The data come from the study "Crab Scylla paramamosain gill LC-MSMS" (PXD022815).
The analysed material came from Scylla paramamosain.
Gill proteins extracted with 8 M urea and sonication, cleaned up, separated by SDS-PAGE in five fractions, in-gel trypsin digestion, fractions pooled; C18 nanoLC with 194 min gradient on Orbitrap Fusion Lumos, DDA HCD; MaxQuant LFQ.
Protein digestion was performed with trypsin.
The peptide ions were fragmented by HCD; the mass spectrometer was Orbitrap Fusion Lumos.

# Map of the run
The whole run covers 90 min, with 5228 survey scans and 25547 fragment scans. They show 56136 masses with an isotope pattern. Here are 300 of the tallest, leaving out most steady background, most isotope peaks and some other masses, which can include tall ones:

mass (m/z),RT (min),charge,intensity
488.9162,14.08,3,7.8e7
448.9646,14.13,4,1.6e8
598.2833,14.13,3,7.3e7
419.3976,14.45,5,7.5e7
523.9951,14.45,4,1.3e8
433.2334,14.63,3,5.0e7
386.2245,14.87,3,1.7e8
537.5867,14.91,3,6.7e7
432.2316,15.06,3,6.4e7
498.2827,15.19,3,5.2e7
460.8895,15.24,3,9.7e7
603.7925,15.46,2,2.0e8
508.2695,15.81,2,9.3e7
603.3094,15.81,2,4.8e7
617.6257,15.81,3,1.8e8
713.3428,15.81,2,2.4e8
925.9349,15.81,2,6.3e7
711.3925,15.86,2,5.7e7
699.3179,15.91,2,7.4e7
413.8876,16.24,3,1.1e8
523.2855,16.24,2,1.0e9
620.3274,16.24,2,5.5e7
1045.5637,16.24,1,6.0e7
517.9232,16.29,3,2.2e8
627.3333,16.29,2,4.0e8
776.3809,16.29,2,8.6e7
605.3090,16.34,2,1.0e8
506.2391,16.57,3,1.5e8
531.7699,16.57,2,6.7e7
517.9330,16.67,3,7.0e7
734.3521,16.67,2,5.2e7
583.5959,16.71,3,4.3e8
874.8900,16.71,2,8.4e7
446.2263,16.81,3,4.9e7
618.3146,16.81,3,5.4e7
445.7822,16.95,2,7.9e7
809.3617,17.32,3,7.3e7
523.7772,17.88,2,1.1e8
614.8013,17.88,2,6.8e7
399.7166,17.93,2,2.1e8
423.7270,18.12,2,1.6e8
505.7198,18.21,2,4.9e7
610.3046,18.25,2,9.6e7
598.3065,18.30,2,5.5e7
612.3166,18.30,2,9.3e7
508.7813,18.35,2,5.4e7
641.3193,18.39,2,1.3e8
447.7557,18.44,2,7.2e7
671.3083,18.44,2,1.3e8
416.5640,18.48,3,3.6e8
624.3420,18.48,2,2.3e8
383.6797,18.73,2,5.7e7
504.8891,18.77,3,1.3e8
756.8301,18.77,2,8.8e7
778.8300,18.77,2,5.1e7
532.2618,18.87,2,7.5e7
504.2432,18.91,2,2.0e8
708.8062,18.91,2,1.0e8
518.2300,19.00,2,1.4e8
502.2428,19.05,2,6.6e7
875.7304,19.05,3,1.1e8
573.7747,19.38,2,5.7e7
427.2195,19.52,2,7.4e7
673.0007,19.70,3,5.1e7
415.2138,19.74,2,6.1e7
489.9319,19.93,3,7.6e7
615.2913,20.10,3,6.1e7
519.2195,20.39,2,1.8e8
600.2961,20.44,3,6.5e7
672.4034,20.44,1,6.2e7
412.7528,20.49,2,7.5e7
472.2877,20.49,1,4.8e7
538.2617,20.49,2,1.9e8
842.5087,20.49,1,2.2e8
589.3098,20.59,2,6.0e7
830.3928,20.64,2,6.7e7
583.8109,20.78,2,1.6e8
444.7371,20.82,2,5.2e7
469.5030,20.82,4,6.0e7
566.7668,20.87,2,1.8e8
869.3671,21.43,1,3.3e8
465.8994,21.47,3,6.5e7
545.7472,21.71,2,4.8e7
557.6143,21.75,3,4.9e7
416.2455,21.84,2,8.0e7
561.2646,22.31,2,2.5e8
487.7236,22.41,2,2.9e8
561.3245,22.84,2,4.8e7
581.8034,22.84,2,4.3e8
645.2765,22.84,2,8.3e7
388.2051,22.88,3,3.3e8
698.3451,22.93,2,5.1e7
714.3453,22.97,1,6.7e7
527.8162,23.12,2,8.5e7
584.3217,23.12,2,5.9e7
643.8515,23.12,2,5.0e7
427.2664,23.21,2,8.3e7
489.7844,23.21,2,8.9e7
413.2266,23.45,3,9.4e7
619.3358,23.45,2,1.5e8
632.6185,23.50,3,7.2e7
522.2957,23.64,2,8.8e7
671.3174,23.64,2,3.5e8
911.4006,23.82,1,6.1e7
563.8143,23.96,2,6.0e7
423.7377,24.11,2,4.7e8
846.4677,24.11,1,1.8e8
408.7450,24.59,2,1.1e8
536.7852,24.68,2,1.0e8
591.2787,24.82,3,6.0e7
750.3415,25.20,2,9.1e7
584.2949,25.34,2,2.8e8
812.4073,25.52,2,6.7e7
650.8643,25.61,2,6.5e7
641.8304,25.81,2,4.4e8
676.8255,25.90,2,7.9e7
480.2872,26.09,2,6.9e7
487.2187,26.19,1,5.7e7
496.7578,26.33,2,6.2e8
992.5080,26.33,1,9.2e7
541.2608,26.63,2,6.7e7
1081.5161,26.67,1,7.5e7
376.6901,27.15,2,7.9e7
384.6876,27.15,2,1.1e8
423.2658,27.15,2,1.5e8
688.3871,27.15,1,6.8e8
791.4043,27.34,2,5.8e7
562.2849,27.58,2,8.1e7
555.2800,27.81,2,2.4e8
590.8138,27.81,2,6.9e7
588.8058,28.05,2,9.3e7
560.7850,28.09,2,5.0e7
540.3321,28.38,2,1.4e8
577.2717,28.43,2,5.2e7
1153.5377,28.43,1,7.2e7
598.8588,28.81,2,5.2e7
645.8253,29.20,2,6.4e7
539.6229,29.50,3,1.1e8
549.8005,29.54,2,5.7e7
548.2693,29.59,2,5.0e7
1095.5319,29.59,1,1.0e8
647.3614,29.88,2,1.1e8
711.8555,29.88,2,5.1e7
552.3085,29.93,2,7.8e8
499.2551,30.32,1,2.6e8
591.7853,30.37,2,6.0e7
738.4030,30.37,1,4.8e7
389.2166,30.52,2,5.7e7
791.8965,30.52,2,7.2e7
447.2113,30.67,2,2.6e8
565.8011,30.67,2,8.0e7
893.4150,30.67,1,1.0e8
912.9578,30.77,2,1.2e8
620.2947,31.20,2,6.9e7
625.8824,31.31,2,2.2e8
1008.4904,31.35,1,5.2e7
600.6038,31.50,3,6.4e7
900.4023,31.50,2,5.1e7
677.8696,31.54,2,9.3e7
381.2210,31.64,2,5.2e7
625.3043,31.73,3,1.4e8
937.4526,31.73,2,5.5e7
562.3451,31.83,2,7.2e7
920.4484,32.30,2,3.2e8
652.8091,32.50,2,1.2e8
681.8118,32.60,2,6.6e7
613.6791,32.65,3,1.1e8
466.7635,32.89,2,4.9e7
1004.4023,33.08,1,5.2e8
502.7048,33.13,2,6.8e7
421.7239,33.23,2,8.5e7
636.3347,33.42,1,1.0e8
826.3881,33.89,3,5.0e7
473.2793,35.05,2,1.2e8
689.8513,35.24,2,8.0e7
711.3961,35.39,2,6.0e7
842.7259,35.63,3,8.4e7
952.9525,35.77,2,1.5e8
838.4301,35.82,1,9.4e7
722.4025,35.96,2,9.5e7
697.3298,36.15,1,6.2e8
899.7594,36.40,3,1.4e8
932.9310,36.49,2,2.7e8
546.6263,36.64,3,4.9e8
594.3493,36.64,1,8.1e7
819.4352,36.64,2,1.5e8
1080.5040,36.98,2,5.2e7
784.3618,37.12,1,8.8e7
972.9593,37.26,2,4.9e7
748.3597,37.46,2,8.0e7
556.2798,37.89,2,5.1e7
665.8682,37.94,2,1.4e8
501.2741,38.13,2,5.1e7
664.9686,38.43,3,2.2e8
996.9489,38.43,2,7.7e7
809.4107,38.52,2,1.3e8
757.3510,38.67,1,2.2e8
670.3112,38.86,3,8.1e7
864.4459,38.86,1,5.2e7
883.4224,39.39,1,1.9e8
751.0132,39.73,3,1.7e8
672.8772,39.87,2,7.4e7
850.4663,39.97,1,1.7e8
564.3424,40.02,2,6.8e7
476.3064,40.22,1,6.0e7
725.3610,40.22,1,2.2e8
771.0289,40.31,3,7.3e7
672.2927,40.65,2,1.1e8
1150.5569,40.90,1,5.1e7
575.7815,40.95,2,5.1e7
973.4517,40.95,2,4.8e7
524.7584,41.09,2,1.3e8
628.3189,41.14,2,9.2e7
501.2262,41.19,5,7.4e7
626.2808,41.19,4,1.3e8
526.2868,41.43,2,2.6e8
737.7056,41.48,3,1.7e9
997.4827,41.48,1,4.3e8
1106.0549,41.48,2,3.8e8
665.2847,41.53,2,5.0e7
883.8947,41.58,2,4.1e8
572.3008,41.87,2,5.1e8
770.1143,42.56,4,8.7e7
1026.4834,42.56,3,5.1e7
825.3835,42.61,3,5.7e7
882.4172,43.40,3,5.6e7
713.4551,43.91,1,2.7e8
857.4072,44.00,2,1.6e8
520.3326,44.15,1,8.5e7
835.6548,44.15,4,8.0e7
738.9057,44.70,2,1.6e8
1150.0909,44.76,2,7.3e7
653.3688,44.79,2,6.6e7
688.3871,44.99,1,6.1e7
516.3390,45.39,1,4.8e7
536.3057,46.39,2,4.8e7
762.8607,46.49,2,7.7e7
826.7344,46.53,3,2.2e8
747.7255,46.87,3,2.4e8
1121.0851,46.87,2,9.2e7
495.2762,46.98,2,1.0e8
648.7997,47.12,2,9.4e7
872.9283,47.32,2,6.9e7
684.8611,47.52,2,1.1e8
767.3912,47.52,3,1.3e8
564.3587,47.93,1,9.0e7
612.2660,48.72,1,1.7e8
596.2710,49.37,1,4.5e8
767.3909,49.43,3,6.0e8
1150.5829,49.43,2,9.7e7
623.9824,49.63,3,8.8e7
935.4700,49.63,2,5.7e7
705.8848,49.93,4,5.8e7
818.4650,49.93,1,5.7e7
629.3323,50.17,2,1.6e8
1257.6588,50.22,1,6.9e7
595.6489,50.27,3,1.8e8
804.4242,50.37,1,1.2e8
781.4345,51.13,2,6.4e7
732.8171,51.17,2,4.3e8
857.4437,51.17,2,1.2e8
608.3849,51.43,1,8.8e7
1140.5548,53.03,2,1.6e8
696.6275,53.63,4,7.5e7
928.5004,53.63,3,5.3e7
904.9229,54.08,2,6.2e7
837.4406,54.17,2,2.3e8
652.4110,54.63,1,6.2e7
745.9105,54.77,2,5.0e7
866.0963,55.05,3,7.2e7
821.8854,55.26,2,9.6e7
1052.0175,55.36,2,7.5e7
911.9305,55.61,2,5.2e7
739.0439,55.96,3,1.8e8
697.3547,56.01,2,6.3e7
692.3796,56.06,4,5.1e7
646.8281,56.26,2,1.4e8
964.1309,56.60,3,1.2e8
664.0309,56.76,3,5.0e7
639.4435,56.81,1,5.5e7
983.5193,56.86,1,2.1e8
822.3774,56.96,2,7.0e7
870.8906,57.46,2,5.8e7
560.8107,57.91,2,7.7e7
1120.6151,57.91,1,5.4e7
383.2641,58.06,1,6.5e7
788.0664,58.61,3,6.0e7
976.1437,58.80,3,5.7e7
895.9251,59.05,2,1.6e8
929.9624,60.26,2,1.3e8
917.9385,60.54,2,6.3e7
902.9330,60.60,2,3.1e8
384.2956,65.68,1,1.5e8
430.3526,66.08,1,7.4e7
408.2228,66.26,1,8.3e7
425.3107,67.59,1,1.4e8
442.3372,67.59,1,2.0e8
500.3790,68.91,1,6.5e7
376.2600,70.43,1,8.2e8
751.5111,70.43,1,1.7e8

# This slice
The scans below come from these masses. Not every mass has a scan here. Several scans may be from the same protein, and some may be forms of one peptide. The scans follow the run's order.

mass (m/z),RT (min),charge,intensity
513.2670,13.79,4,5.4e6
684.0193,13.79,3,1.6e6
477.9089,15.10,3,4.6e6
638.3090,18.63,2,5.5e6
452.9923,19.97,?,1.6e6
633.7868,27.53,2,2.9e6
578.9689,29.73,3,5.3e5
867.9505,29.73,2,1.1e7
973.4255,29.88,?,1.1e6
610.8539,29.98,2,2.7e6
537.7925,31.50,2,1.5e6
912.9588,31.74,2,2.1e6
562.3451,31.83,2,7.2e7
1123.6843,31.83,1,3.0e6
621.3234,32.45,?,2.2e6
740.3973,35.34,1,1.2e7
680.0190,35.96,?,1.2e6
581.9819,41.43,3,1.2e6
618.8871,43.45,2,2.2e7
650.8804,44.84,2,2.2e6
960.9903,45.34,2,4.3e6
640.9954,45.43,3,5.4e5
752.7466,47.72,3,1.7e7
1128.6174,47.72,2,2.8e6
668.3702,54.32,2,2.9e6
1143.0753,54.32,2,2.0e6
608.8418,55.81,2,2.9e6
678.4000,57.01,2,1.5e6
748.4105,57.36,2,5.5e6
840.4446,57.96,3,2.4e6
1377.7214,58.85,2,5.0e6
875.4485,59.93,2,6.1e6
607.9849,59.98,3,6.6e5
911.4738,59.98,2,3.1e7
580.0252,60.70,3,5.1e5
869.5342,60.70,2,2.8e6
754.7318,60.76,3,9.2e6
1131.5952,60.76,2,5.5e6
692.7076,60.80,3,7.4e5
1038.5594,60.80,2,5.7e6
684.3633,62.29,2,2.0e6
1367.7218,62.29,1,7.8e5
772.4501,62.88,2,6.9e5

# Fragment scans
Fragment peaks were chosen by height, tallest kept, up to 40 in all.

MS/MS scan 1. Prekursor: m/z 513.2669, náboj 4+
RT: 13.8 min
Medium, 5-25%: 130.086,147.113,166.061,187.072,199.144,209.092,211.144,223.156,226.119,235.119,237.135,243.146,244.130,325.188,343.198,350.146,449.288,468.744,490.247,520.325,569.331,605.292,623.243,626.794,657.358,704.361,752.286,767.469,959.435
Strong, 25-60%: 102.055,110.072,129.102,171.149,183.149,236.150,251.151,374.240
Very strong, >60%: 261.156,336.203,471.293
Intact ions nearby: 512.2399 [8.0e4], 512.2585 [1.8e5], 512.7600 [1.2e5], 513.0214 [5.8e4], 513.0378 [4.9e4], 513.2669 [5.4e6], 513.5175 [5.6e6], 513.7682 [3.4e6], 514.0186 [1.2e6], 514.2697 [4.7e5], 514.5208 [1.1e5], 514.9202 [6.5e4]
What each peak is:
y1+ 147.113
y2+ 261.156
y3+ 374.240
y4+ 471.293
y4++ 236.150
y6+ 657.358
b2+ 199.144
b3+ 336.203
b4+ 449.288
b5+ 520.325
y1-H2O+ 129.102
y1-NH3+ 130.086
y2-H2O+ 243.146
y2-NH3+ 244.130
a2+ 171.149
int PI-CO 183.149
int EG 187.072
int PI 211.144
int HL-CO 223.156
int HP 235.119
int VH 237.135
int HL 251.151
int PIN 325.188
int PHD 350.146
int PHDSEG 623.243
imm. E 102.055
imm. H 110.072
Matches:
1. VVHLAK[+43.0058]HPHDSEGEPINK - more likely than not, 75%

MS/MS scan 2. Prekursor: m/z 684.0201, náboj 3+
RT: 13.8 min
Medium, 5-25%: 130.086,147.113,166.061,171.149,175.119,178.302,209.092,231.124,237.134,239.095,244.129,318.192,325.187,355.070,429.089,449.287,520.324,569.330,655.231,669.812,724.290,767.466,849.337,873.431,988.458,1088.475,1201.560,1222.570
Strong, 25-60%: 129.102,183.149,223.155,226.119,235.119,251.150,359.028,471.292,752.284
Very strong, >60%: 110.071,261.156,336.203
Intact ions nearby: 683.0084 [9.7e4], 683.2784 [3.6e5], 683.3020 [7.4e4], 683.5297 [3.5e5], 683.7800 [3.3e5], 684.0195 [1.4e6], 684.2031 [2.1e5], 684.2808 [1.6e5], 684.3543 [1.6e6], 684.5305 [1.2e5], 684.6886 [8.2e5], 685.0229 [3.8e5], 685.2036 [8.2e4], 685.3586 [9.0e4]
What each peak is:
y1+ 147.113
y2+ 261.156
y4+ 471.292
y8+ 873.431
y9+ 988.458
y11+ 1222.570
b3+ 336.203
b4+ 449.287
b5+ 520.324
y1-H2O+ 129.102
y1-NH3+ 130.086
y2-NH3+ 244.129
b3-H2O+ 318.192
a2+ 171.149
int HL-CO 223.155
int HP 235.119
int VH 237.134
int HL 251.150
int PIN 325.187
imm. H 110.071
Matches:
1. VVHLAK[+43.0058]HPHDSEGEPINK - more likely than not, 80%

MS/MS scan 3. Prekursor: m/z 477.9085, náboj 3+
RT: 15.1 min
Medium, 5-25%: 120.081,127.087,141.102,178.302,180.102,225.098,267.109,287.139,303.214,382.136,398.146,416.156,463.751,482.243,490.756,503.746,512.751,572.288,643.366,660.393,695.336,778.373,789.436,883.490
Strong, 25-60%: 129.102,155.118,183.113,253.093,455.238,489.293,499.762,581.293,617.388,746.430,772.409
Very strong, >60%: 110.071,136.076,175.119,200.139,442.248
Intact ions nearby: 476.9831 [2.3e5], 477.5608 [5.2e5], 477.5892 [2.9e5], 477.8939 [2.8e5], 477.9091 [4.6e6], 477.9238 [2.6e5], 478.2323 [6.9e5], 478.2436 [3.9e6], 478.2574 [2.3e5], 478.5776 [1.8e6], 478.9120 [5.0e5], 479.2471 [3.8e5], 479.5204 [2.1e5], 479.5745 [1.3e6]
What each peak is: -
Matches: none found

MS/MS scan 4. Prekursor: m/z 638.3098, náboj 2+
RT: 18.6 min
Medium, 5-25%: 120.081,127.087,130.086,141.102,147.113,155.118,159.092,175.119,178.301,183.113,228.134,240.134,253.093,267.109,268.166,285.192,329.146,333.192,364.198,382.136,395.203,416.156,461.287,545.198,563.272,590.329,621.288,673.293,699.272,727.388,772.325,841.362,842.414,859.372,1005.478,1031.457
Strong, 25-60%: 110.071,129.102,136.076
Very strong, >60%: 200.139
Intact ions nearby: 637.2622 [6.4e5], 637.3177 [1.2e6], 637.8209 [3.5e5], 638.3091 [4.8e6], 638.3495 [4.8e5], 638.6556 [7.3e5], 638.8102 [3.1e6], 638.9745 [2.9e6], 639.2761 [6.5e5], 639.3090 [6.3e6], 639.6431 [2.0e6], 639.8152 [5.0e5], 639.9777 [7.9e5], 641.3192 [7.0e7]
What each peak is: -
Matches: unassigned

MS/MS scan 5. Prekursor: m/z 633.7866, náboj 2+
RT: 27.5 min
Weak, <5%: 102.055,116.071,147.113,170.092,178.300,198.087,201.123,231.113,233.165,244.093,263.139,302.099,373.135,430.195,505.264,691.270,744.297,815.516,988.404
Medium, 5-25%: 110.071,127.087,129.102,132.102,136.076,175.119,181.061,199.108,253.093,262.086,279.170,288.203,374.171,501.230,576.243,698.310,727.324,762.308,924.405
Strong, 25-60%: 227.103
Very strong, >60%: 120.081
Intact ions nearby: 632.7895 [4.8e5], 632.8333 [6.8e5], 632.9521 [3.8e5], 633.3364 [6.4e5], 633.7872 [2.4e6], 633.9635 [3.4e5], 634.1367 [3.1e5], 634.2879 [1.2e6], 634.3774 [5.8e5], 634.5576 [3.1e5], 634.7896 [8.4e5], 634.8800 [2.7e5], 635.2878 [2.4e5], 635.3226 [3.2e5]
What each peak is:
y1+ 132.102
y2+ 279.170
y4+ 505.264
b2+ 262.086
b5+ 576.243
b6+ 691.270
b7+ 762.308
b9+ 988.404
b2-CH4SO+ 198.087
b7-CH4SO+ 698.310
b7-H2O+ 744.297
b9-CH4SO+ 924.405
int PE-CO 199.108
int PE 227.103
int GED 302.099
int GEDA 373.135
int PEF 374.171
int KGED 430.195
imm. E 102.055
imm. F 120.081
Matches:
1. NM[+15.9949]KGEDAPEFL - almost certain, 99%

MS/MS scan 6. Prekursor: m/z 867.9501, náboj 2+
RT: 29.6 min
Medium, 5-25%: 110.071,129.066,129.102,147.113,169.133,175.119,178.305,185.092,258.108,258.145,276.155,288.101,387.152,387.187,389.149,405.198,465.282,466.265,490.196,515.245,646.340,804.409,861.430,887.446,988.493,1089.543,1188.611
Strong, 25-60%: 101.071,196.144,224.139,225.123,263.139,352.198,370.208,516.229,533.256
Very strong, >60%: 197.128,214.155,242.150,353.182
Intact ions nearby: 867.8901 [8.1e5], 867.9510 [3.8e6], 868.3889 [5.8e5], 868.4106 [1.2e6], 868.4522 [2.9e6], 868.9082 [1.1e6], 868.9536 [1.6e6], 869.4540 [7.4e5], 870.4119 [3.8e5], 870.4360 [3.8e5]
What each peak is:
y1+ 147.113
y2+ 276.155
y3+ 405.198
y4+ 533.256
y5+ 646.340
y7+ 804.409
b2+ 242.150
b3+ 370.208
y1-H2O+ 129.102
y2-H2O+ 258.145
y3-H2O+ 387.187
y4-H2O+ 515.245
y4-NH3+ 516.229
y8-CH4SO+ 887.446
y9-CH4SO+ 988.493
y10-CH4SO+ 1089.543
y11-CH4SO+ 1188.611
b2-H2O+ 224.139
b2-NH3+ 225.123
b3-H2O+ 352.198
b3-NH3+ 353.182
b4-H2O+ 465.282
b4-NH3+ 466.265
a1+ 101.071
a2+ 214.155
int QE 258.108
int QEE 387.152
Matches:
1. QLQIVTTM[+15.9949]GTIQEEK - almost certain, 99%

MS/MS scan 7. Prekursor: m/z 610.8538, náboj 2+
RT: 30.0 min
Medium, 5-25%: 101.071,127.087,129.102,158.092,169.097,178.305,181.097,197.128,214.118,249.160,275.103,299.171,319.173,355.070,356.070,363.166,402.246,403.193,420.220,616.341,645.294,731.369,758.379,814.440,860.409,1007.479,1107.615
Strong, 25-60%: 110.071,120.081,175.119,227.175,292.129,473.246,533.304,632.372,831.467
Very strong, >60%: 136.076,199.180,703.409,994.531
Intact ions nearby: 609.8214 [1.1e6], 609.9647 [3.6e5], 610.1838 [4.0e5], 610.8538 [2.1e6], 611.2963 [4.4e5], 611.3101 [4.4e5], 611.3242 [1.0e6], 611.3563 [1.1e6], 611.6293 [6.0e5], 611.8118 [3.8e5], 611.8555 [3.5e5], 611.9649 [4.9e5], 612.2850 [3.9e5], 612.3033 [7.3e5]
What each peak is:
y1+ 175.119
y3+ 319.173
y4+ 420.220
y5+ 533.304
y6+ 632.372
y7+ 703.409
y8+ 831.467
y9+ 994.531
y10+ 1107.615
b2+ 227.175
y1-NH3+ 158.092
y4-NH3+ 403.193
y8-NH3+ 814.440
a2+ 199.180
int YQ 292.129
int QAV 299.171
int YQA 363.166
imm. Q 101.071
imm. Y 136.076
Matches:
1. IIYQAVITSGR - almost certain, 99%

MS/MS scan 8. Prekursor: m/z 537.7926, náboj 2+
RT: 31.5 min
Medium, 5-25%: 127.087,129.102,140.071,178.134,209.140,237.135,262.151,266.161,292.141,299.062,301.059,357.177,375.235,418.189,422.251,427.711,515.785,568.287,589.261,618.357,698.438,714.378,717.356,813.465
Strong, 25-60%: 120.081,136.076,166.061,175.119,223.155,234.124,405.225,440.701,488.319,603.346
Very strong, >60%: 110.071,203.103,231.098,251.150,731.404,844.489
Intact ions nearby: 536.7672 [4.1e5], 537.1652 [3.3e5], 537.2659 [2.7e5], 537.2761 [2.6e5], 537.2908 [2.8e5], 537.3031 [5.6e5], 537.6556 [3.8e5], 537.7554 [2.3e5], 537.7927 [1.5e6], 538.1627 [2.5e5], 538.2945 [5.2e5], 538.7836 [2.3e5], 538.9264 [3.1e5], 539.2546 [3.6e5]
What each peak is:
y1+ 175.119
y2+ 262.151
y3+ 375.235
y4+ 488.319
y5+ 603.346
y6+ 731.404
y7+ 844.489
b2+ 231.098
y6-NH3+ 714.378
a2+ 203.103
int IQD 357.177
Matches:
1. TEIQDIISR - almost certain, 99%

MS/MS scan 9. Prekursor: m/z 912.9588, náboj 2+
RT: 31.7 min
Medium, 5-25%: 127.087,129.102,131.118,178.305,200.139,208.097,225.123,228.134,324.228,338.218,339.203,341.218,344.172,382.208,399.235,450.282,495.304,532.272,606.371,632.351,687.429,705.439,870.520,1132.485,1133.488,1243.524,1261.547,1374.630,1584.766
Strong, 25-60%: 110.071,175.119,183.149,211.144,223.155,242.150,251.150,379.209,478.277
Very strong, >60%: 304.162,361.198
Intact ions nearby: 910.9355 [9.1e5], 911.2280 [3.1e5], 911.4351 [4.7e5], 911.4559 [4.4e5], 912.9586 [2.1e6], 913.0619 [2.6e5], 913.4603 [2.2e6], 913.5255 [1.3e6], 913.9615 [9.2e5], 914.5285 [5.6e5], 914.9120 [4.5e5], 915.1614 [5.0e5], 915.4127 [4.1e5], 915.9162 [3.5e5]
What each peak is:
y1+ 175.119
y2+ 304.162
y4+ 532.272
y10+ 1132.485
b2+ 242.150
b3+ 339.203
y11-NH3+ 1243.524
b2-NH3+ 225.123
int PII 324.228
y10+ iso1 1133.488
Matches:
1. LQPIIQGANNEDIDER - highly likely, 90%

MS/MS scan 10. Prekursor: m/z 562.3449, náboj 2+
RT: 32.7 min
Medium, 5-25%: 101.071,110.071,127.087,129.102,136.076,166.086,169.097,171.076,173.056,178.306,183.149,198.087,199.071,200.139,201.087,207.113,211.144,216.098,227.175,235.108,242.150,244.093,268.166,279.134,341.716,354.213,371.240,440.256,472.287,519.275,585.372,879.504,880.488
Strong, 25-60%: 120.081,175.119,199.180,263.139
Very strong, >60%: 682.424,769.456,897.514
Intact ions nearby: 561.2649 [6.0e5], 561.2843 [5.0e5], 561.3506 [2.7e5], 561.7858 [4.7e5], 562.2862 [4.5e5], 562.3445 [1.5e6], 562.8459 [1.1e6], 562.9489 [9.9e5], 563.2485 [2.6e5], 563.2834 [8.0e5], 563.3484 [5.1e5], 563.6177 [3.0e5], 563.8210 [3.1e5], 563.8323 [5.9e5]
What each peak is:
y1+ 175.119
y3+ 371.240
y4+ 472.287
y5+ 585.372
y6+ 682.424
y6++ 341.716
y7+ 769.456
y8+ 897.514
b2+ 227.175
y3-NH3+ 354.213
y8-H2O+ 879.504
y8-NH3+ 880.488
y8-H2O++ 440.256
a2+ 199.180
int PL-CO 183.149
int QS-H2O 198.087
int PL 211.144
int QS 216.098
int LQ 242.150
imm. Q 101.071
Matches:
1. LLQSPLTPVR - almost certain, 99%

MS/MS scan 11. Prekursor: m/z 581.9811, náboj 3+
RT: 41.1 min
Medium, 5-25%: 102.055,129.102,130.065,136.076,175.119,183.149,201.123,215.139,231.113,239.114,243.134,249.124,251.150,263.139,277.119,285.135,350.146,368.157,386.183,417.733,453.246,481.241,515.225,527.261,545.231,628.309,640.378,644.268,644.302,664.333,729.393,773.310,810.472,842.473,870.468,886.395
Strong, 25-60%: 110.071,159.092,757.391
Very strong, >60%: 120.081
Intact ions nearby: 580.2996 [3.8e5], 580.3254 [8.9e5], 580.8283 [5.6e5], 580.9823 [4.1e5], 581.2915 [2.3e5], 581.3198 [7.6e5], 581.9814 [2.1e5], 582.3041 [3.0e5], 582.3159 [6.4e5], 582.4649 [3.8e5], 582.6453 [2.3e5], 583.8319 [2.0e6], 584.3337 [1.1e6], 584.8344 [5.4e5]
What each peak is:
y5+ 664.333
b5+ 545.231
b6+ 644.302
b7+ 757.391
b8+ 870.468
y1-H2O+ 129.102
y2-NH3+ 277.119
y7-CH4SO+ 810.472
a7+ 729.393
a8+ 842.473
imm. E 102.055
Matches:
1. SGRDEVLIPILEQM[+15.9949]K - highly likely, 85%

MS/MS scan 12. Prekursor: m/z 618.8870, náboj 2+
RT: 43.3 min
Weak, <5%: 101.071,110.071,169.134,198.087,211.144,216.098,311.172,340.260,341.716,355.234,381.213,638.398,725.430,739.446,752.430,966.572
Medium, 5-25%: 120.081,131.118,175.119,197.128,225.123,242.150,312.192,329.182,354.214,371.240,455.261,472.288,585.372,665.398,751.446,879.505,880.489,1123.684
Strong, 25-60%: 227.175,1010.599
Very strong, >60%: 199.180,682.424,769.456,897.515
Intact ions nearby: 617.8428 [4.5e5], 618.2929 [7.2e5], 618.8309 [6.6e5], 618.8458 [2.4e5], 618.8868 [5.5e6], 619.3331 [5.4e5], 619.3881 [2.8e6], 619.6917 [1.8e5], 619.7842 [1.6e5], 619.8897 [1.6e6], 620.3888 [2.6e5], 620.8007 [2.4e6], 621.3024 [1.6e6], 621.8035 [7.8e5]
Compared with scan 10, this peptide measures about 113.08 Da heavier. The peaks in common include that scan's y1+, y3+, y4+, y5+, y6+, y6++, y7+ and y8+.
What each peak is:
y1+ 175.119
y3+ 371.240
y4+ 472.288
y5+ 585.372
y6+ 682.424
y6++ 341.716
y7+ 769.456
y8+ 897.515
y9+ 1010.599
y10+ 1123.684
b2+ 227.175
b3+ 340.260
y3-NH3+ 354.214
y4-NH3+ 455.261
y6-NH3+ 665.398
y7-H2O+ 751.446
y7-NH3+ 752.430
y8-H2O+ 879.505
y8-NH3+ 880.489
a2+ 199.180
int PV-CO 169.134
int PV 197.128
int QS-H2O 198.087
int PL 211.144
int QS 216.098
int LQ 242.150
int LQS-H2O 311.172
int PLT 312.192
int LQS 329.182
int LLQ 355.234
imm. Q 101.071
Matches:
1. LLLQSPLTPVR - almost certain, 99%

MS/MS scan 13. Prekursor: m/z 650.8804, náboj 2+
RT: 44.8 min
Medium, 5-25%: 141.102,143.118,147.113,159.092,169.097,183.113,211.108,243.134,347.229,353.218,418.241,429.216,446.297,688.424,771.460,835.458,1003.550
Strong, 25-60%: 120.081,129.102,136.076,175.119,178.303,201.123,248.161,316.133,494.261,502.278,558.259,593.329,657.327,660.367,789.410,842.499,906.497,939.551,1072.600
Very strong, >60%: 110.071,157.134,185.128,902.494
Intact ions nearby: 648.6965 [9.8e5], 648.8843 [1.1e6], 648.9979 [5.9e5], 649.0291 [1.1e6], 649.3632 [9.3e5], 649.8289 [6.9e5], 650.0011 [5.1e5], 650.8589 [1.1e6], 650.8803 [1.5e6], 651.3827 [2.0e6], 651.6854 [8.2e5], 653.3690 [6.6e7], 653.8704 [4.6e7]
What each peak is:
y1+ 147.113
y2+ 248.161
y3+ 347.229
y4+ 446.297
y6+ 688.424
y7+ 835.458
y8+ 906.497
y9+ 1003.550
y9++ 502.278
b2+ 185.128
y1-H2O+ 129.102
y7-CH4SO+ 771.460
y8-CH4SO+ 842.499
y9-CH4SO+ 939.551
a2+ 157.134
int PAM[+15.9949] 316.133
int LPAM[+15.9949] 429.216
int PAM[+15.9949]LE 558.259
int PAM[+15.9949]LEV 657.327
Matches:
1. ALLPAM[+15.9949]LEVVTK - almost certain, 99%

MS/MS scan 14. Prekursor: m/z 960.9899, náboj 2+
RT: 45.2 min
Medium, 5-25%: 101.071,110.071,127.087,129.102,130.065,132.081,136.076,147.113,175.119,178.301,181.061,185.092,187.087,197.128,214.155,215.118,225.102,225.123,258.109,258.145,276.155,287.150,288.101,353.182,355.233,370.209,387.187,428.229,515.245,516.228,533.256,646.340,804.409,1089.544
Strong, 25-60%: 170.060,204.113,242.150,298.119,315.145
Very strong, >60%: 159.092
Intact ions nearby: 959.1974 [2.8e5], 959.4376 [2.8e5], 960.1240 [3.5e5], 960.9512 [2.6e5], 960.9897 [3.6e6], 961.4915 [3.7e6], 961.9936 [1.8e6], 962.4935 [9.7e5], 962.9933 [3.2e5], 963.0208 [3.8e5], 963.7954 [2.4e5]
Relative to scan 6, this peptide measures about 186.08 Da heavier. The peaks in common include that scan's y1+, y2+, y4+, y5+ and y7+. Shifted by that mass: that scan's b2+ to 428.229 (b3+ here).
What each peak is:
y1+ 147.113
y2+ 276.155
y4+ 533.256
y5+ 646.340
y7+ 804.409
b2+ 315.145
b3+ 428.229
y1-H2O+ 129.102
y2-H2O+ 258.145
y3-H2O+ 387.187
y4-H2O+ 515.245
y4-NH3+ 516.228
y10-CH4SO+ 1089.544
b2-NH3+ 298.119
a2+ 287.150
int QL-CO 214.155
int QL 242.150
int QE 258.109
int LQI 355.233
int QLQ 370.209
imm. Q 101.071
imm. W 159.092
Matches:
1. WQLQIVTTM[+15.9949]GTIQEEK - highly likely, 90%

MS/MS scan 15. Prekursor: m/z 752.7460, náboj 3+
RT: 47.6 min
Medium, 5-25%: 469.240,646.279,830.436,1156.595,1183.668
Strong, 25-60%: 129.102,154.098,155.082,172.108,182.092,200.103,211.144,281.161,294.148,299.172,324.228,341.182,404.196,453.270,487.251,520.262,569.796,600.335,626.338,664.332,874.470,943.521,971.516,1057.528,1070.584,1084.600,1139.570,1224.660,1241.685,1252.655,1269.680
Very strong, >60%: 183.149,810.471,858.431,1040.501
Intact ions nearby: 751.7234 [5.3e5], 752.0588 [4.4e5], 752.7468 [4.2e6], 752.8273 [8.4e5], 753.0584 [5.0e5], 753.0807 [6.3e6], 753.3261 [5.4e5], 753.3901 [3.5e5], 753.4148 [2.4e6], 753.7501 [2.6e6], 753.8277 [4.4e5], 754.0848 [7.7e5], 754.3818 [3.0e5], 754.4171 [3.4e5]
Against scan 11, this peptide measures about 512.29 Da heavier. Recurring here: scan 11's y5+. Moved by the same mass: that scan's b5+ to 1057.528 (b10+ here), b6+ to 1156.595 (b11+ here), b7+ to 1269.680 (b12+ here).
What each peak is:
y2+ 294.148
y5+ 664.332
y7+ 874.470
b2+ 200.103
b3+ 299.172
b6+ 600.335
b10+ 1057.528
b11+ 1156.595
b12+ 1269.680
y1-H2O+ 129.102
y3-H2O+ 404.196
y4-CH4SO+ 487.251
y7-CH4SO+ 810.471
b2-H2O+ 182.092
b3-H2O+ 281.161
b10-NH3+ 1040.501
b10-H2O++ 520.262
b11-NH3+ 1139.570
b11-H2O++ 569.796
b12-NH3+ 1252.655
b12-H2O++ 626.338
a2+ 172.108
a12+ 1241.685
int IP-CO 183.149
int IP 211.144
int LIP 324.228
int PILE 453.270
Matches:
1. QAVITSGRDEVLIPILEQM[+15.9949]K - highly likely, 90%

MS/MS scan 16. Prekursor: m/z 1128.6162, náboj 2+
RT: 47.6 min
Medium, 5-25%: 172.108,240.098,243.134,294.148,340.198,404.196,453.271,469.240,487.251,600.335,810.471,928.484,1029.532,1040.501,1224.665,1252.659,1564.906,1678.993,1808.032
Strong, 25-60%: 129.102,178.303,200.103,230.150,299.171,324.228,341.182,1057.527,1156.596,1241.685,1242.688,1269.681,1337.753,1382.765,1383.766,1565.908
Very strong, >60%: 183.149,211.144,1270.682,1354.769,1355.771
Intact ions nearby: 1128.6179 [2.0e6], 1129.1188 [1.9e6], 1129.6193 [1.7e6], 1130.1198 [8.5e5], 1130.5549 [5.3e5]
Same neutral mass as scan 15, at another charge and at about the same time. The peaks in common include scan 15's b2+, b3+, b6+, b10+, b11+, b12+ and y2+.
What each peak is:
y2+ 294.148
b2+ 200.103
b3+ 299.171
b6+ 600.335
b9+ 928.484
b10+ 1057.527
b11+ 1156.596
b12+ 1269.681
b13+ 1382.765
y1-H2O+ 129.102
y2-CH4SO+ 230.150
y3-H2O+ 404.196
y4-CH4SO+ 487.251
y7-CH4SO+ 810.471
b10-NH3+ 1040.501
b12-NH3+ 1252.659
a2+ 172.108
a10+ 1029.532
a12+ 1241.685
a13+ 1354.769
int LIP 324.228
int PILE 453.271
a12+ iso1 1242.688
b12+ iso1 1270.682
a13+ iso1 1355.771
b13+ iso1 1383.766
Matches:
1. QAVITSGRDEVLIPILEQM[+15.9949]K - highly likely, 90%

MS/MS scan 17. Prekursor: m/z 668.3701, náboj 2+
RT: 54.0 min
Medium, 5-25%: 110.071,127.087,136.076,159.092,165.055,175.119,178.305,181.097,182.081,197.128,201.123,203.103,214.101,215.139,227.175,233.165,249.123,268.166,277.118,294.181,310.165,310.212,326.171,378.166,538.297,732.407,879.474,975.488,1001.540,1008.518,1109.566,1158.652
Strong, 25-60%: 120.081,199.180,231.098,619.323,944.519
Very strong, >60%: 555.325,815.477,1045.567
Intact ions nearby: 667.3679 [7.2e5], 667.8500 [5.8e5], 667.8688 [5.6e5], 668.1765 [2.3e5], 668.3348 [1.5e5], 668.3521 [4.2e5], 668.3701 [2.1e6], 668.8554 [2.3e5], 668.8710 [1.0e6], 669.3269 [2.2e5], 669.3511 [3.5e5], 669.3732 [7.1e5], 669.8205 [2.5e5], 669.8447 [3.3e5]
What each peak is:
y1+ 175.119
y5+ 619.323
y5++ 310.165
y6+ 732.407
y7+ 879.474
y8+ 1008.518
y9+ 1109.566
b2+ 227.175
y5-CH4SO+ 555.325
y7-CH4SO+ 815.477
y8-CH4SO+ 944.519
y9-CH4SO+ 1045.567
y10-CH4SO+ 1158.652
b3-H2O+ 310.212
a2+ 199.180
int TEF 378.166
imm. F 120.081
Matches:
1. ILTEFLPM[+15.9949]LSR - highly likely, 95%

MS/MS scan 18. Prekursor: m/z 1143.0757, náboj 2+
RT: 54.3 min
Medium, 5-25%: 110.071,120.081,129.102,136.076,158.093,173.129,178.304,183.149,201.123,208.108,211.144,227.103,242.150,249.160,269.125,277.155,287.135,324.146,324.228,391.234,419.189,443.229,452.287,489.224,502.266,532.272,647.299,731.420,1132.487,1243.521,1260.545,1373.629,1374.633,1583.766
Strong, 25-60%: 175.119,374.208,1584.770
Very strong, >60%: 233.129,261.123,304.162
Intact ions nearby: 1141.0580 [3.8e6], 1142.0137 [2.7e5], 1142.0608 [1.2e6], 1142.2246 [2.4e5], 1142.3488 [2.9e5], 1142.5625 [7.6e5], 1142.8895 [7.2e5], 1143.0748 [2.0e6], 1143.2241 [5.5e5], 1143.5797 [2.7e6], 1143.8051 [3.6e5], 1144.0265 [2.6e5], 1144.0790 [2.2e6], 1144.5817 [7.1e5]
Relative to scan 9, the neutral mass is about 460.23 Da heavier. The peaks in common include scan 9's y1+, y2+, y4+ and y10+.
What each peak is:
y1+ 175.119
y2+ 304.162
y3+ 419.189
y4+ 532.272
y5+ 647.299
y10+ 1132.487
y11+ 1260.545
y12+ 1373.629
y14+ 1583.766
b2+ 201.123
y1-NH3+ 158.093
y2-NH3+ 287.135
y11-NH3+ 1243.521
b4-H2O+ 443.229
a2+ 173.129
int PII 324.228
int IPY 374.208
int LQPI 452.287
int PYLQ 502.266
imm. Y 136.076
y12+ iso1 1374.633
y14+ iso1 1584.770
Matches:
1. SIPYLQPIIQGANNEDIDER - almost certain, 99%

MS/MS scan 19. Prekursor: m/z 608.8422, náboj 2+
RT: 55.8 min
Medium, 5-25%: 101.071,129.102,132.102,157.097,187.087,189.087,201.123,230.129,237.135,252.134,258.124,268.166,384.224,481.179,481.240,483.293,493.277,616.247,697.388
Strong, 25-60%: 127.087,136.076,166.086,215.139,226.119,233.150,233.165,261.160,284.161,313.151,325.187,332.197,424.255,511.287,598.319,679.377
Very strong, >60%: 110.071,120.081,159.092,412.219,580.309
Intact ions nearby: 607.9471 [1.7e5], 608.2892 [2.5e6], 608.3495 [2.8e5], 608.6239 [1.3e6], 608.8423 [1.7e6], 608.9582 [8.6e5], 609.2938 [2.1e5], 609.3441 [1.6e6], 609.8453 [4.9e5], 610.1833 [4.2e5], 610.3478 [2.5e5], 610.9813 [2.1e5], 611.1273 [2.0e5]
What each peak is:
y1+ 132.102
y2+ 233.150
b3+ 313.151
b4+ 412.219
b5+ 511.287
b6+ 598.319
b7+ 697.388
y2-H2O+ 215.139
b5-H2O+ 493.277
b6-H2O+ 580.309
b7-H2O+ 679.377
a2+ 157.097
a4+ 384.224
a5+ 483.293
int PQV 325.187
int PQVV 424.255
imm. Q 101.071
Matches:
1. SPQVVSVISSTL - almost certain, 99%

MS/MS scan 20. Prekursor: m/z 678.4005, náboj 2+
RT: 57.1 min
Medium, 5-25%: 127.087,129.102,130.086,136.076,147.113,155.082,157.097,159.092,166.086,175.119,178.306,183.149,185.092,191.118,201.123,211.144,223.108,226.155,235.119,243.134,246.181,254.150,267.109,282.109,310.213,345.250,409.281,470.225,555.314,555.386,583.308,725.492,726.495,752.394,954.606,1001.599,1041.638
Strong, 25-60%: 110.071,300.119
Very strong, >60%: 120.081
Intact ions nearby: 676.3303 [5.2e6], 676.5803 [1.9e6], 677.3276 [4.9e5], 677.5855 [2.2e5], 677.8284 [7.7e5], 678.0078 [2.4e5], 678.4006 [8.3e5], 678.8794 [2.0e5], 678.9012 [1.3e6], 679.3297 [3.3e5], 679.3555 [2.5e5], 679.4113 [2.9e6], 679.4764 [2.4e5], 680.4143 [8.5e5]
What each peak is:
y1+ 147.113
y2+ 246.181
y3+ 345.250
y5+ 555.386
y7+ 725.492
y1-H2O+ 129.102
y1-NH3+ 130.086
a2+ 191.118
int PSD-H2O 282.109
int PSD 300.119
int PIV 310.213
int PIVV 409.281
int PSDLG 470.225
int PSDLGL 583.308
imm. F 120.081
Matches:
1. AFPSDLGLPIVVK - highly likely, 90%

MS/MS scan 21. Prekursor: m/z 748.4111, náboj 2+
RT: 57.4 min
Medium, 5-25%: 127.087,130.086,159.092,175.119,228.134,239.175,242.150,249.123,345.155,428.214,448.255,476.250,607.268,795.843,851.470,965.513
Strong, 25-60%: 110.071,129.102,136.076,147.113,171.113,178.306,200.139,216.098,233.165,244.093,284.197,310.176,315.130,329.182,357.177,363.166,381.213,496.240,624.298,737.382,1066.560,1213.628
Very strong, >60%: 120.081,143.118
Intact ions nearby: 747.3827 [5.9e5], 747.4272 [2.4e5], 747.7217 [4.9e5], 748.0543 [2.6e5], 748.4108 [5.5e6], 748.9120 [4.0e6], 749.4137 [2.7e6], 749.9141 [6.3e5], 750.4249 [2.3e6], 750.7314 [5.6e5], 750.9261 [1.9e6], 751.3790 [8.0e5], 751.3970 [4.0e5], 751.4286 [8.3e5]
What each peak is:
y1+ 147.113
y2+ 310.176
y3+ 381.213
y4+ 496.240
y5+ 624.298
y6+ 737.382
b2+ 171.113
b3+ 284.197
y1-H2O+ 129.102
y1-NH3+ 130.086
y5-NH3+ 607.268
a2+ 143.118
int NI-CO 200.139
int TN 216.098
int NI 228.134
int LQ 242.150
int QD 244.093
int FT 249.123
int QDA 315.130
int TNI 329.182
int FTN-H2O 345.155
int LQD 357.177
int FTN 363.166
int LQDA 428.214
int IFTN 476.250
imm. F 120.081
imm. Y 136.076
Matches:
1. GLIFTNILQDAYK - almost certain, 99%

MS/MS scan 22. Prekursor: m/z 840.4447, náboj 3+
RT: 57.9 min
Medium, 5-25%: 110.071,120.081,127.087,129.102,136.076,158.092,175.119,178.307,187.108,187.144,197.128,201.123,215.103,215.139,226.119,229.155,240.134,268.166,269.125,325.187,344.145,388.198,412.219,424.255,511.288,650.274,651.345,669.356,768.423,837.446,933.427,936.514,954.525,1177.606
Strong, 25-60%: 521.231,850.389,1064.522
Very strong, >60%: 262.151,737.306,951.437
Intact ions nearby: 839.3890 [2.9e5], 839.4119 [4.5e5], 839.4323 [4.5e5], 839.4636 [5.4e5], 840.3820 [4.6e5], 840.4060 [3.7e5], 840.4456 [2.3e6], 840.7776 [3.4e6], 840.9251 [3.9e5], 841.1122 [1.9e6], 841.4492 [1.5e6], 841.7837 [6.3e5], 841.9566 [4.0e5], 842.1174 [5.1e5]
What each peak is:
y1+ 175.119
y2+ 262.151
y5+ 521.231
y6+ 650.274
y7+ 737.306
y8+ 850.389
y9+ 951.437
y10+ 1064.522
y11+ 1177.606
b6+ 669.356
b7+ 768.423
b9+ 954.525
y1-NH3+ 158.092
y9-H2O+ 933.427
b2-H2O+ 240.134
b6-H2O+ 651.345
b8-H2O+ 837.446
b9-H2O+ 936.514
int VS 187.108
int TL-CO 187.144
int TL-H2O 197.128
int IS 201.123
int TL 215.139
int PQ 226.119
int PQV 325.187
int SPQV 412.219
int PQVV 424.255
int PQVVS 511.288
Matches:
1. EKSPQVVSVISSTLITLSEGSDSR - almost certain, 99%

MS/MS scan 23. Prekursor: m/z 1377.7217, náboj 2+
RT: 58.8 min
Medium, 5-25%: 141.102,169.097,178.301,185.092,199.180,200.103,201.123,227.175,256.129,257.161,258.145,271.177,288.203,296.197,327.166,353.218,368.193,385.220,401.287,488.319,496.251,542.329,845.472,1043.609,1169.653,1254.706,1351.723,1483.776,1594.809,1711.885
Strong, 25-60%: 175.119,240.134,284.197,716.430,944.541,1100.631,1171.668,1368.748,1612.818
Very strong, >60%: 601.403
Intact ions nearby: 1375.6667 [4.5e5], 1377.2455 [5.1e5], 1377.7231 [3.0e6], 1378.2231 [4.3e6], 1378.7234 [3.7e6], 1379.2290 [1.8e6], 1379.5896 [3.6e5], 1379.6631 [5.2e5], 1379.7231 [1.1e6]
What each peak is:
y1+ 175.119
y2+ 288.203
y3+ 401.287
y4+ 488.319
y5+ 601.403
y6+ 716.430
y7+ 845.472
b2+ 227.175
b3+ 284.197
y2-NH3+ 271.177
a2+ 199.180
int PAA 240.134
int SPA 256.129
int GLS 258.145
int SPAA 327.166
int PAAQ 368.193
int PAAQQ 496.251
Matches:
1. LLGLSPAAQQVEDN[+0.9840]MAGVLEDLSIIR as its M+1 isotope - about even, 50%
2. LLGLSPAAQ[+0.9840]QVEDNMAGVLEDLSIIR as its M+1 isotope - less likely, 20%
3. LLGLSPAAQQ[+0.9840]VEDNMAGVLEDLSIIR as its M+1 isotope - less likely, 15%

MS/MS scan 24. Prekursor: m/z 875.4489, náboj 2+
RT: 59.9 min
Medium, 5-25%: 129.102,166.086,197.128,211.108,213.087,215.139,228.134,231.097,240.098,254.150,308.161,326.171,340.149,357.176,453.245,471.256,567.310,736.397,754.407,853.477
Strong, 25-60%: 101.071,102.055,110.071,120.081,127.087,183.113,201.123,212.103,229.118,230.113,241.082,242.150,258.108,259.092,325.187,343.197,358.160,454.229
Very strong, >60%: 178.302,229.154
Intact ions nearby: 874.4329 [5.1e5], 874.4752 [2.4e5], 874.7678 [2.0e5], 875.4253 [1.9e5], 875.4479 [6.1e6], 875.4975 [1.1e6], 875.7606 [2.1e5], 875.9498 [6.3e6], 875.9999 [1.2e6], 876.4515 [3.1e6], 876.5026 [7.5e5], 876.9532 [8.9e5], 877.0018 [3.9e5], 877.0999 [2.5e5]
What each peak is:
y1+ 166.086
b2+ 230.113
b3+ 343.197
b4+ 471.256
b2-H2O+ 212.103
b2-NH3+ 213.087
b3-H2O+ 325.187
b3-NH3+ 326.171
b4-H2O+ 453.245
b4-NH3+ 454.229
b5-NH3+ 567.310
b7-H2O+ 754.407
b8-H2O+ 853.477
a1+ 101.071
int EVE-H2O 340.149
int VQE 357.176
int EVE 358.160
imm. E 102.055
imm. F 120.081
Matches:
1. QTLQLTSVQEVEEVF - highly likely, 90%

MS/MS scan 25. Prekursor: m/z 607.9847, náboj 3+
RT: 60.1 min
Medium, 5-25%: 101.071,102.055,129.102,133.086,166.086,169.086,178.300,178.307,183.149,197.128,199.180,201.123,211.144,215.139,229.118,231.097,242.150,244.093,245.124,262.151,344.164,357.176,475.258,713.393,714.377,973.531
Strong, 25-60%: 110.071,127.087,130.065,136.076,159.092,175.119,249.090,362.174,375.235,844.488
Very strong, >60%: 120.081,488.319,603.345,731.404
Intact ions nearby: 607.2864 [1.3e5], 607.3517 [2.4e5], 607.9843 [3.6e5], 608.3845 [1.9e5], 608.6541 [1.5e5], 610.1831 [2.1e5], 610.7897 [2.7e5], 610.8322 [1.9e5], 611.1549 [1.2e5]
Against scan 8, this peptide measures about 747.36 Da heavier. Recurring here: scan 8's y1+, y2+, y3+, y4+, y5+, y6+ and y7+.
What each peak is:
y1+ 175.119
y2+ 262.151
y3+ 375.235
y4+ 488.319
y5+ 603.345
y6+ 731.404
y7+ 844.488
y8+ 973.531
b2+ 249.090
b3+ 362.174
b4+ 475.258
y2-NH3+ 245.124
y6-H2O+ 713.393
y6-NH3+ 714.377
b3-H2O+ 344.164
int TI-H2O 197.128
int LS 201.123
int TI 215.139
int DI 229.118
int TE 231.097
int IQ 242.150
int QD 244.093
int IQD 357.176
imm. Q 101.071
imm. E 102.055
imm. W 159.092
Matches:
1. M[+15.9949]TILSWTEIQDIISR - almost certain, 99%

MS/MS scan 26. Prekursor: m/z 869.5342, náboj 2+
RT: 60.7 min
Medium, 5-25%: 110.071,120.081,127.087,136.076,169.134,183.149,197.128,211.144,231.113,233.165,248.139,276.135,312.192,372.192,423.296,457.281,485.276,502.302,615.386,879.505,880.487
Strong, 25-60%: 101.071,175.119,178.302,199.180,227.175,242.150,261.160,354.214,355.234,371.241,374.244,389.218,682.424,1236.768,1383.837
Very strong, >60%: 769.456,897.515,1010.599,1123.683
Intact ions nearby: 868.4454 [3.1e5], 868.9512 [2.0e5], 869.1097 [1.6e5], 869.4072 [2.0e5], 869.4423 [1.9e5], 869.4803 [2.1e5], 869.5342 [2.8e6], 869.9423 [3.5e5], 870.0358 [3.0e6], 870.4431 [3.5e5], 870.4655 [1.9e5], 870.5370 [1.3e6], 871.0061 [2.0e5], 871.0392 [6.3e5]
Compared with scan 12, the neutral mass is about 501.29 Da heavier. The peaks in common include that scan's b2+, y1+, y3+, y6+, y7+, y8+, y9+ and y10+.
What each peak is:
y1+ 175.119
y3+ 371.241
y6+ 682.424
y7+ 769.456
y8+ 897.515
y9+ 1010.599
y10+ 1123.683
y11+ 1236.768
y12+ 1383.837
b2+ 227.175
b3+ 355.234
b4+ 502.302
b5+ 615.386
y3-NH3+ 354.214
y8-H2O+ 879.505
y8-NH3+ 880.487
b4-NH3+ 485.276
a2+ 199.180
int PV-CO 169.134
int PL-CO 183.149
int PV 197.128
int PL 211.144
int FL-CO 233.165
int LQ 242.150
int QF-CO 248.139
int FL 261.160
int QF 276.135
int PLT 312.192
int FLL 374.244
int LQF 389.218
imm. Q 101.071
imm. F 120.081
Matches:
1. LLQFLLLQSPLTPVR - almost certain, 99%

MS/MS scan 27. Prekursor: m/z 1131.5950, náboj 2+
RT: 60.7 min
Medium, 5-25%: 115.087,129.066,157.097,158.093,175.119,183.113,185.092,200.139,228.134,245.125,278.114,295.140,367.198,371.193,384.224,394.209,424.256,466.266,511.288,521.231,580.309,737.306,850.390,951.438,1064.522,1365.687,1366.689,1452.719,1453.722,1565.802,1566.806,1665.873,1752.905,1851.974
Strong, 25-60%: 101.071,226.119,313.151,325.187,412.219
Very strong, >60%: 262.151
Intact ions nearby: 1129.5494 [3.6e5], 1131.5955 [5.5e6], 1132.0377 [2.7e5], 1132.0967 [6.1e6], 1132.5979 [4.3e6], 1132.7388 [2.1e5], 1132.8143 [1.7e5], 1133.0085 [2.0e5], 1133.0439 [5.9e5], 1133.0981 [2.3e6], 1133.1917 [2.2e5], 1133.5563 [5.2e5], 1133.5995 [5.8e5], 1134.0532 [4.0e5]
Relative to scan 22, this peptide measures about 257.14 Da lighter. Recurring here: scan 22's y1+, y2+, y5+, y7+, y8+, y9+ and y10+. Moved by the same mass: scan 22's b6+ to 412.219 (b4+ here), b7+ to 511.288 (b5+ here).
What each peak is:
y1+ 175.119
y2+ 262.151
y5+ 521.231
y7+ 737.306
y8+ 850.390
y9+ 951.438
y10+ 1064.522
y13+ 1365.687
y14+ 1452.719
y15+ 1565.802
b2+ 185.092
b3+ 313.151
b4+ 412.219
b5+ 511.288
y1-NH3+ 158.093
y2-NH3+ 245.125
b3-H2O+ 295.140
b4-H2O+ 394.209
b6-H2O+ 580.309
a2+ 157.097
a4+ 384.224
int QV-CO 200.139
int PQ 226.119
int QV 228.134
int PQV 325.187
int PQVV 424.256
imm. Q 101.071
y13+ iso1 1366.689
y14+ iso1 1453.722
Matches:
1. SPQVVSVISSTLITLSEGSDSR - almost certain, 99%

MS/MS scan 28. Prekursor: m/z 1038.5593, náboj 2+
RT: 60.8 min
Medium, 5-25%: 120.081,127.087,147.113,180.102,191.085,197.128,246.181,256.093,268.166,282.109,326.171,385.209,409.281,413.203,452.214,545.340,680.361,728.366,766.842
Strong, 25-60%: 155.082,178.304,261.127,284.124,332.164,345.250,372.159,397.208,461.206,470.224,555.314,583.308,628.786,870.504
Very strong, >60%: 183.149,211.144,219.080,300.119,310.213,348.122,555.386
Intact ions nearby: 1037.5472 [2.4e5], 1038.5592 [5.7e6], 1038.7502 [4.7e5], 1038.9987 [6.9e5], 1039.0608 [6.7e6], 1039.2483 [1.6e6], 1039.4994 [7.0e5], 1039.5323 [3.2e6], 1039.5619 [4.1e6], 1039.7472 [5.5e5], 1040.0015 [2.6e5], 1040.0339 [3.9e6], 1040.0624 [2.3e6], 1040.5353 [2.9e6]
Relative to scan 20, the neutral mass is about 720.32 Da heavier. The peaks in common include that scan's y1+, y2+, y3+ and y5+.
What each peak is:
y1+ 147.113
y2+ 246.181
y3+ 345.250
y5+ 555.386
b2+ 219.080
b3+ 348.122
b4+ 461.206
b2-CH4SO+ 155.082
b3-CH4SO+ 284.124
b4-CH4SO+ 397.208
b7-CH4SO+ 728.366
a2+ 191.085
int GLP 268.166
int PSD-H2O 282.109
int PSD 300.119
int PIV 310.213
int M[+15.9949]LA 332.164
int PIVV 409.281
int PSDL 413.203
int PSDLG 470.224
int PSDLGL 583.308
imm. F 120.081
Matches:
1. M[+15.9949]AELM[+15.9949]LAFPSDLGLPIVVK - highly likely, 90%

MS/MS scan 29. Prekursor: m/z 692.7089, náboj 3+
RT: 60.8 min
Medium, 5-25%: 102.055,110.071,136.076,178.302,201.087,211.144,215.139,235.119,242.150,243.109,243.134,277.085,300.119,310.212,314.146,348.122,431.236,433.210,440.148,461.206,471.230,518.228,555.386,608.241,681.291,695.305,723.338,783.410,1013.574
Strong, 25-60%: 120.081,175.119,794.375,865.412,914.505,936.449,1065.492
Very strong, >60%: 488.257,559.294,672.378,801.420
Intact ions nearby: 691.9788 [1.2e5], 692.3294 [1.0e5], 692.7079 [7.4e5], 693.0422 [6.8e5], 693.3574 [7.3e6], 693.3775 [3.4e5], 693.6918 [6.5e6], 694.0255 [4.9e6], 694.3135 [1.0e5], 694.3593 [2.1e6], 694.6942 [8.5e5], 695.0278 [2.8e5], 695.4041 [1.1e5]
Same neutral mass as scan 28, in a different charge state and at about the same time. The peaks in common include that scan's b3+, b4+ and y5+.
What each peak is:
y5+ 555.386
b3+ 348.122
b4+ 461.206
b5+ 608.241
a4+ 433.210
imm. E 102.055
imm. F 120.081
Matches:
1. M[+15.9949]AELM[+15.9949]LAFPSDLGLPIVVK - about even, 60%

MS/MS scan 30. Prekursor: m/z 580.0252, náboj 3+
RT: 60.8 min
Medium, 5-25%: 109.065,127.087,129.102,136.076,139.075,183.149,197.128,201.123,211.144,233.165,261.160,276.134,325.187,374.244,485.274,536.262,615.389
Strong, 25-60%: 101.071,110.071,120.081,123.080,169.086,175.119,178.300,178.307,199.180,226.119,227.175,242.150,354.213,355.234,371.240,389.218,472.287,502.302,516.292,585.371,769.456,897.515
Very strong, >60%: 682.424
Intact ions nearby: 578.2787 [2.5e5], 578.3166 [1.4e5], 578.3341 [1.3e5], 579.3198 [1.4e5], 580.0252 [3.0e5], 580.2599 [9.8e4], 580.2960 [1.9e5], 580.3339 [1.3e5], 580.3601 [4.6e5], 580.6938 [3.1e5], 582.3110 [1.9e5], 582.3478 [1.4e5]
The same neutral mass as scan 26, at another charge and at about the same time. Recurring here: that scan's b3+, b4+, b5+, y1+, y3+, y6+, y7+ and y8+.
What each peak is:
y1+ 175.119
y3+ 371.240
y4+ 472.287
y5+ 585.371
y6+ 682.424
y7+ 769.456
y8+ 897.515
b2+ 227.175
b3+ 355.234
b4+ 502.302
b5+ 615.389
y3-NH3+ 354.213
b4-NH3+ 485.274
a2+ 199.180
int PL-CO 183.149
int PV 197.128
int PL 211.144
int FL-CO 233.165
int LQ 242.150
int FL 261.160
int QF 276.134
int FLL 374.244
int LQF 389.218
imm. Q 101.071
imm. F 120.081
Matches:
1. LLQFLLLQSPLTPVR - almost certain, 99%

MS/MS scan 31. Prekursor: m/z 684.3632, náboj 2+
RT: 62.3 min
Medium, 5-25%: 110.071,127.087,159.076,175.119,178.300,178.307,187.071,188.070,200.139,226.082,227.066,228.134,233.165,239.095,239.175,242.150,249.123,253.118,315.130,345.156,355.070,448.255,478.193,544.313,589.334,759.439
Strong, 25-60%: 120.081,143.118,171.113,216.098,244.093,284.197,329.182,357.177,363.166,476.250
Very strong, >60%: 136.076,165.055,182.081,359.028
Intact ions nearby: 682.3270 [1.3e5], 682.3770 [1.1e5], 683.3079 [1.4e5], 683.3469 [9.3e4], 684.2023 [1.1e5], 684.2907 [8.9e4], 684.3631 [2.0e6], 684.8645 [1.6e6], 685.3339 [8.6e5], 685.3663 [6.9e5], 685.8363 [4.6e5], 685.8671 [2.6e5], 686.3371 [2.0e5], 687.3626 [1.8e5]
Against scan 21, this peptide measures about 128.10 Da lighter. Shared peaks include that scan's b2+ and b3+. Moved by the same mass: that scan's y2+ to 182.081 (y1+ here), y3+ to 253.118 (y2+ here).
What each peak is:
y1+ 182.081
y2+ 253.118
b2+ 171.113
b3+ 284.197
b7+ 759.439
y4-H2O+ 478.193
a2+ 143.118
int QDA 315.130
int TNI 329.182
int FTN-H2O 345.156
int LQD 357.177
int FTN 363.166
int IFTN 476.250
imm. F 120.081
imm. Y 136.076
Matches:
1. GLIFTNILQDAY - highly likely, 85%

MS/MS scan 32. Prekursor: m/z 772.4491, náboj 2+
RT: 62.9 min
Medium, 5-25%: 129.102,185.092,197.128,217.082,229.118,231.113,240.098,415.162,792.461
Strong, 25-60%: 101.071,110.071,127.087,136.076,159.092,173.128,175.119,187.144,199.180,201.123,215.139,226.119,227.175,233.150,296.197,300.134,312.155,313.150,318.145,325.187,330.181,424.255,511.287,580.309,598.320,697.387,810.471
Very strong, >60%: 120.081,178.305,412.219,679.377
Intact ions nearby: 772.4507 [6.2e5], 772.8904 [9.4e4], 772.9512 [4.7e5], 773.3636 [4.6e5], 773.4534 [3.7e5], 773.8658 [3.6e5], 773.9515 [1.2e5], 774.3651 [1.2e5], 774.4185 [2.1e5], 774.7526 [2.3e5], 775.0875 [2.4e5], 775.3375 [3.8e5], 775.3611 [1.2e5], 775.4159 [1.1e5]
Compared with scan 19, the neutral mass is about 327.21 Da heavier. Recurring here: scan 19's b3+, b4+, b5+, b6+, b7+ and y2+.
What each peak is:
y2+ 233.150
b2+ 185.092
b3+ 313.150
b4+ 412.219
b5+ 511.287
b6+ 598.320
b7+ 697.387
b8+ 810.471
y2-H2O+ 215.139
b6-H2O+ 580.309
b7-H2O+ 679.377
b8-H2O+ 792.461
int PQV 325.187
int PQVV 424.255
imm. Q 101.071
Matches:
1. SPQVVSVISSTLITL - almost certain, 99%

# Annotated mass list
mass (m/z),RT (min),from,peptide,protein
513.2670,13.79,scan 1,VVHLAK[+43.0058]HPHDSEGEPINK (uncertain),"Clotting protein (A0A3G1VUM8), if the peptide is right"
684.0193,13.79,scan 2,VVHLAK[+43.0058]HPHDSEGEPINK (uncertain),"Clotting protein (A0A3G1VUM8), if the peptide is right"
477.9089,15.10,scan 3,unlabelled,-
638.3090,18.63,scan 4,unlabelled,-
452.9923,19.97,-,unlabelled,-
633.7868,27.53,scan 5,NM[+15.9949]KGEDAPEFL,Clotting protein (A0A3G1VUM8)
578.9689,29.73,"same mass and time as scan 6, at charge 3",QLQIVTTM[+15.9949]GTIQEEK,Clotting protein (A0A3G1VUM8)
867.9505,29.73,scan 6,QLQIVTTM[+15.9949]GTIQEEK,Clotting protein (A0A3G1VUM8)
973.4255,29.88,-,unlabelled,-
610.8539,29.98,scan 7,IIYQAVITSGR,Clotting protein (A0A3G1VUM8)
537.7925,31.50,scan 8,TEIQDIISR,Clotting protein (A0A3G1VUM8)
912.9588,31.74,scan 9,LQPIIQGANNEDIDER,Clotting protein (A0A3G1VUM8)
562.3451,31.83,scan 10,LLQSPLTPVR,Clotting protein (A0A3G1VUM8)
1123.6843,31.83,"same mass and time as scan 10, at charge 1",LLQSPLTPVR,Clotting protein (A0A3G1VUM8)
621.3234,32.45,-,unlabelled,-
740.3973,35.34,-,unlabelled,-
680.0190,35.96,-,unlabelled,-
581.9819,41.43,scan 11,SGRDEVLIPILEQM[+15.9949]K,Clotting protein (A0A3G1VUM8)
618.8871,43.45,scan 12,LLLQSPLTPVR,Clotting protein (A0A3G1VUM8)
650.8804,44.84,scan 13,ALLPAM[+15.9949]LEVVTK,Clotting protein (A0A3G1VUM8)
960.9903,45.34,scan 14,WQLQIVTTM[+15.9949]GTIQEEK,Clotting protein (A0A3G1VUM8)
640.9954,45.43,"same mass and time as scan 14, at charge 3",WQLQIVTTM[+15.9949]GTIQEEK,Clotting protein (A0A3G1VUM8)
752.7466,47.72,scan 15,QAVITSGRDEVLIPILEQM[+15.9949]K,Clotting protein (A0A3G1VUM8)
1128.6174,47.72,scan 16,QAVITSGRDEVLIPILEQM[+15.9949]K,Clotting protein (A0A3G1VUM8)
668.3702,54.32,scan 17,ILTEFLPM[+15.9949]LSR,Clotting protein (A0A3G1VUM8)
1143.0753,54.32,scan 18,SIPYLQPIIQGANNEDIDER,Clotting protein (A0A3G1VUM8)
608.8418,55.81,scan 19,SPQVVSVISSTL,Clotting protein (A0A3G1VUM8)
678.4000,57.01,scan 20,AFPSDLGLPIVVK,Clotting protein (A0A3G1VUM8)
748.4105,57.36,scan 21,GLIFTNILQDAYK,Clotting protein (A0A3G1VUM8)
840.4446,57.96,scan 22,EKSPQVVSVISSTLITLSEGSDSR,Clotting protein (A0A3G1VUM8)
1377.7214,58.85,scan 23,LLGLSPAAQQVEDN[+0.9840]MAGVLEDLSIIR as its M+1 isotope (uncertain),Clotting protein (A0A3G1VUM8)
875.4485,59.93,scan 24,QTLQLTSVQEVEEVF,Clotting protein (A0A3G1VUM8)
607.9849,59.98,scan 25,M[+15.9949]TILSWTEIQDIISR,Clotting protein (A0A3G1VUM8)
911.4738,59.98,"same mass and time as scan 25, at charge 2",M[+15.9949]TILSWTEIQDIISR,Clotting protein (A0A3G1VUM8)
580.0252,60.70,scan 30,LLQFLLLQSPLTPVR,Clotting protein (A0A3G1VUM8)
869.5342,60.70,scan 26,LLQFLLLQSPLTPVR,Clotting protein (A0A3G1VUM8)
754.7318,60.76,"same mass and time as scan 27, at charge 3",SPQVVSVISSTLITLSEGSDSR,Clotting protein (A0A3G1VUM8)
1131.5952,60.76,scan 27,SPQVVSVISSTLITLSEGSDSR,Clotting protein (A0A3G1VUM8)
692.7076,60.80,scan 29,M[+15.9949]AELM[+15.9949]LAFPSDLGLPIVVK (uncertain),"Clotting protein (A0A3G1VUM8), if the peptide is right"
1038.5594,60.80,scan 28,M[+15.9949]AELM[+15.9949]LAFPSDLGLPIVVK,Clotting protein (A0A3G1VUM8)
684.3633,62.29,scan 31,GLIFTNILQDAY,Clotting protein (A0A3G1VUM8)
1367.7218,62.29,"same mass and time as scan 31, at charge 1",GLIFTNILQDAY,Clotting protein (A0A3G1VUM8)
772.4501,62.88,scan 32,SPQVVSVISSTLITL,Clotting protein (A0A3G1VUM8)

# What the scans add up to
- Scans 5, 6, 7, 8, 9, 10, 11, 12, 13, 14, 15, 16, 17, 18, 19, 20, 21, 22, 23, 24, 25, 26, 27, 28, 30, 31 and 32: 25 peptides of Clotting protein (A0A3G1VUM8). These scans cover residues 315-329, 356-381, 383-393, 403-417, 427-449, 457-471, 474-485, 525-535, 560-579, 644-667, 728-756 and 841-859 of its 1537 residues. Scans 1, 2 and 29 may belong here too.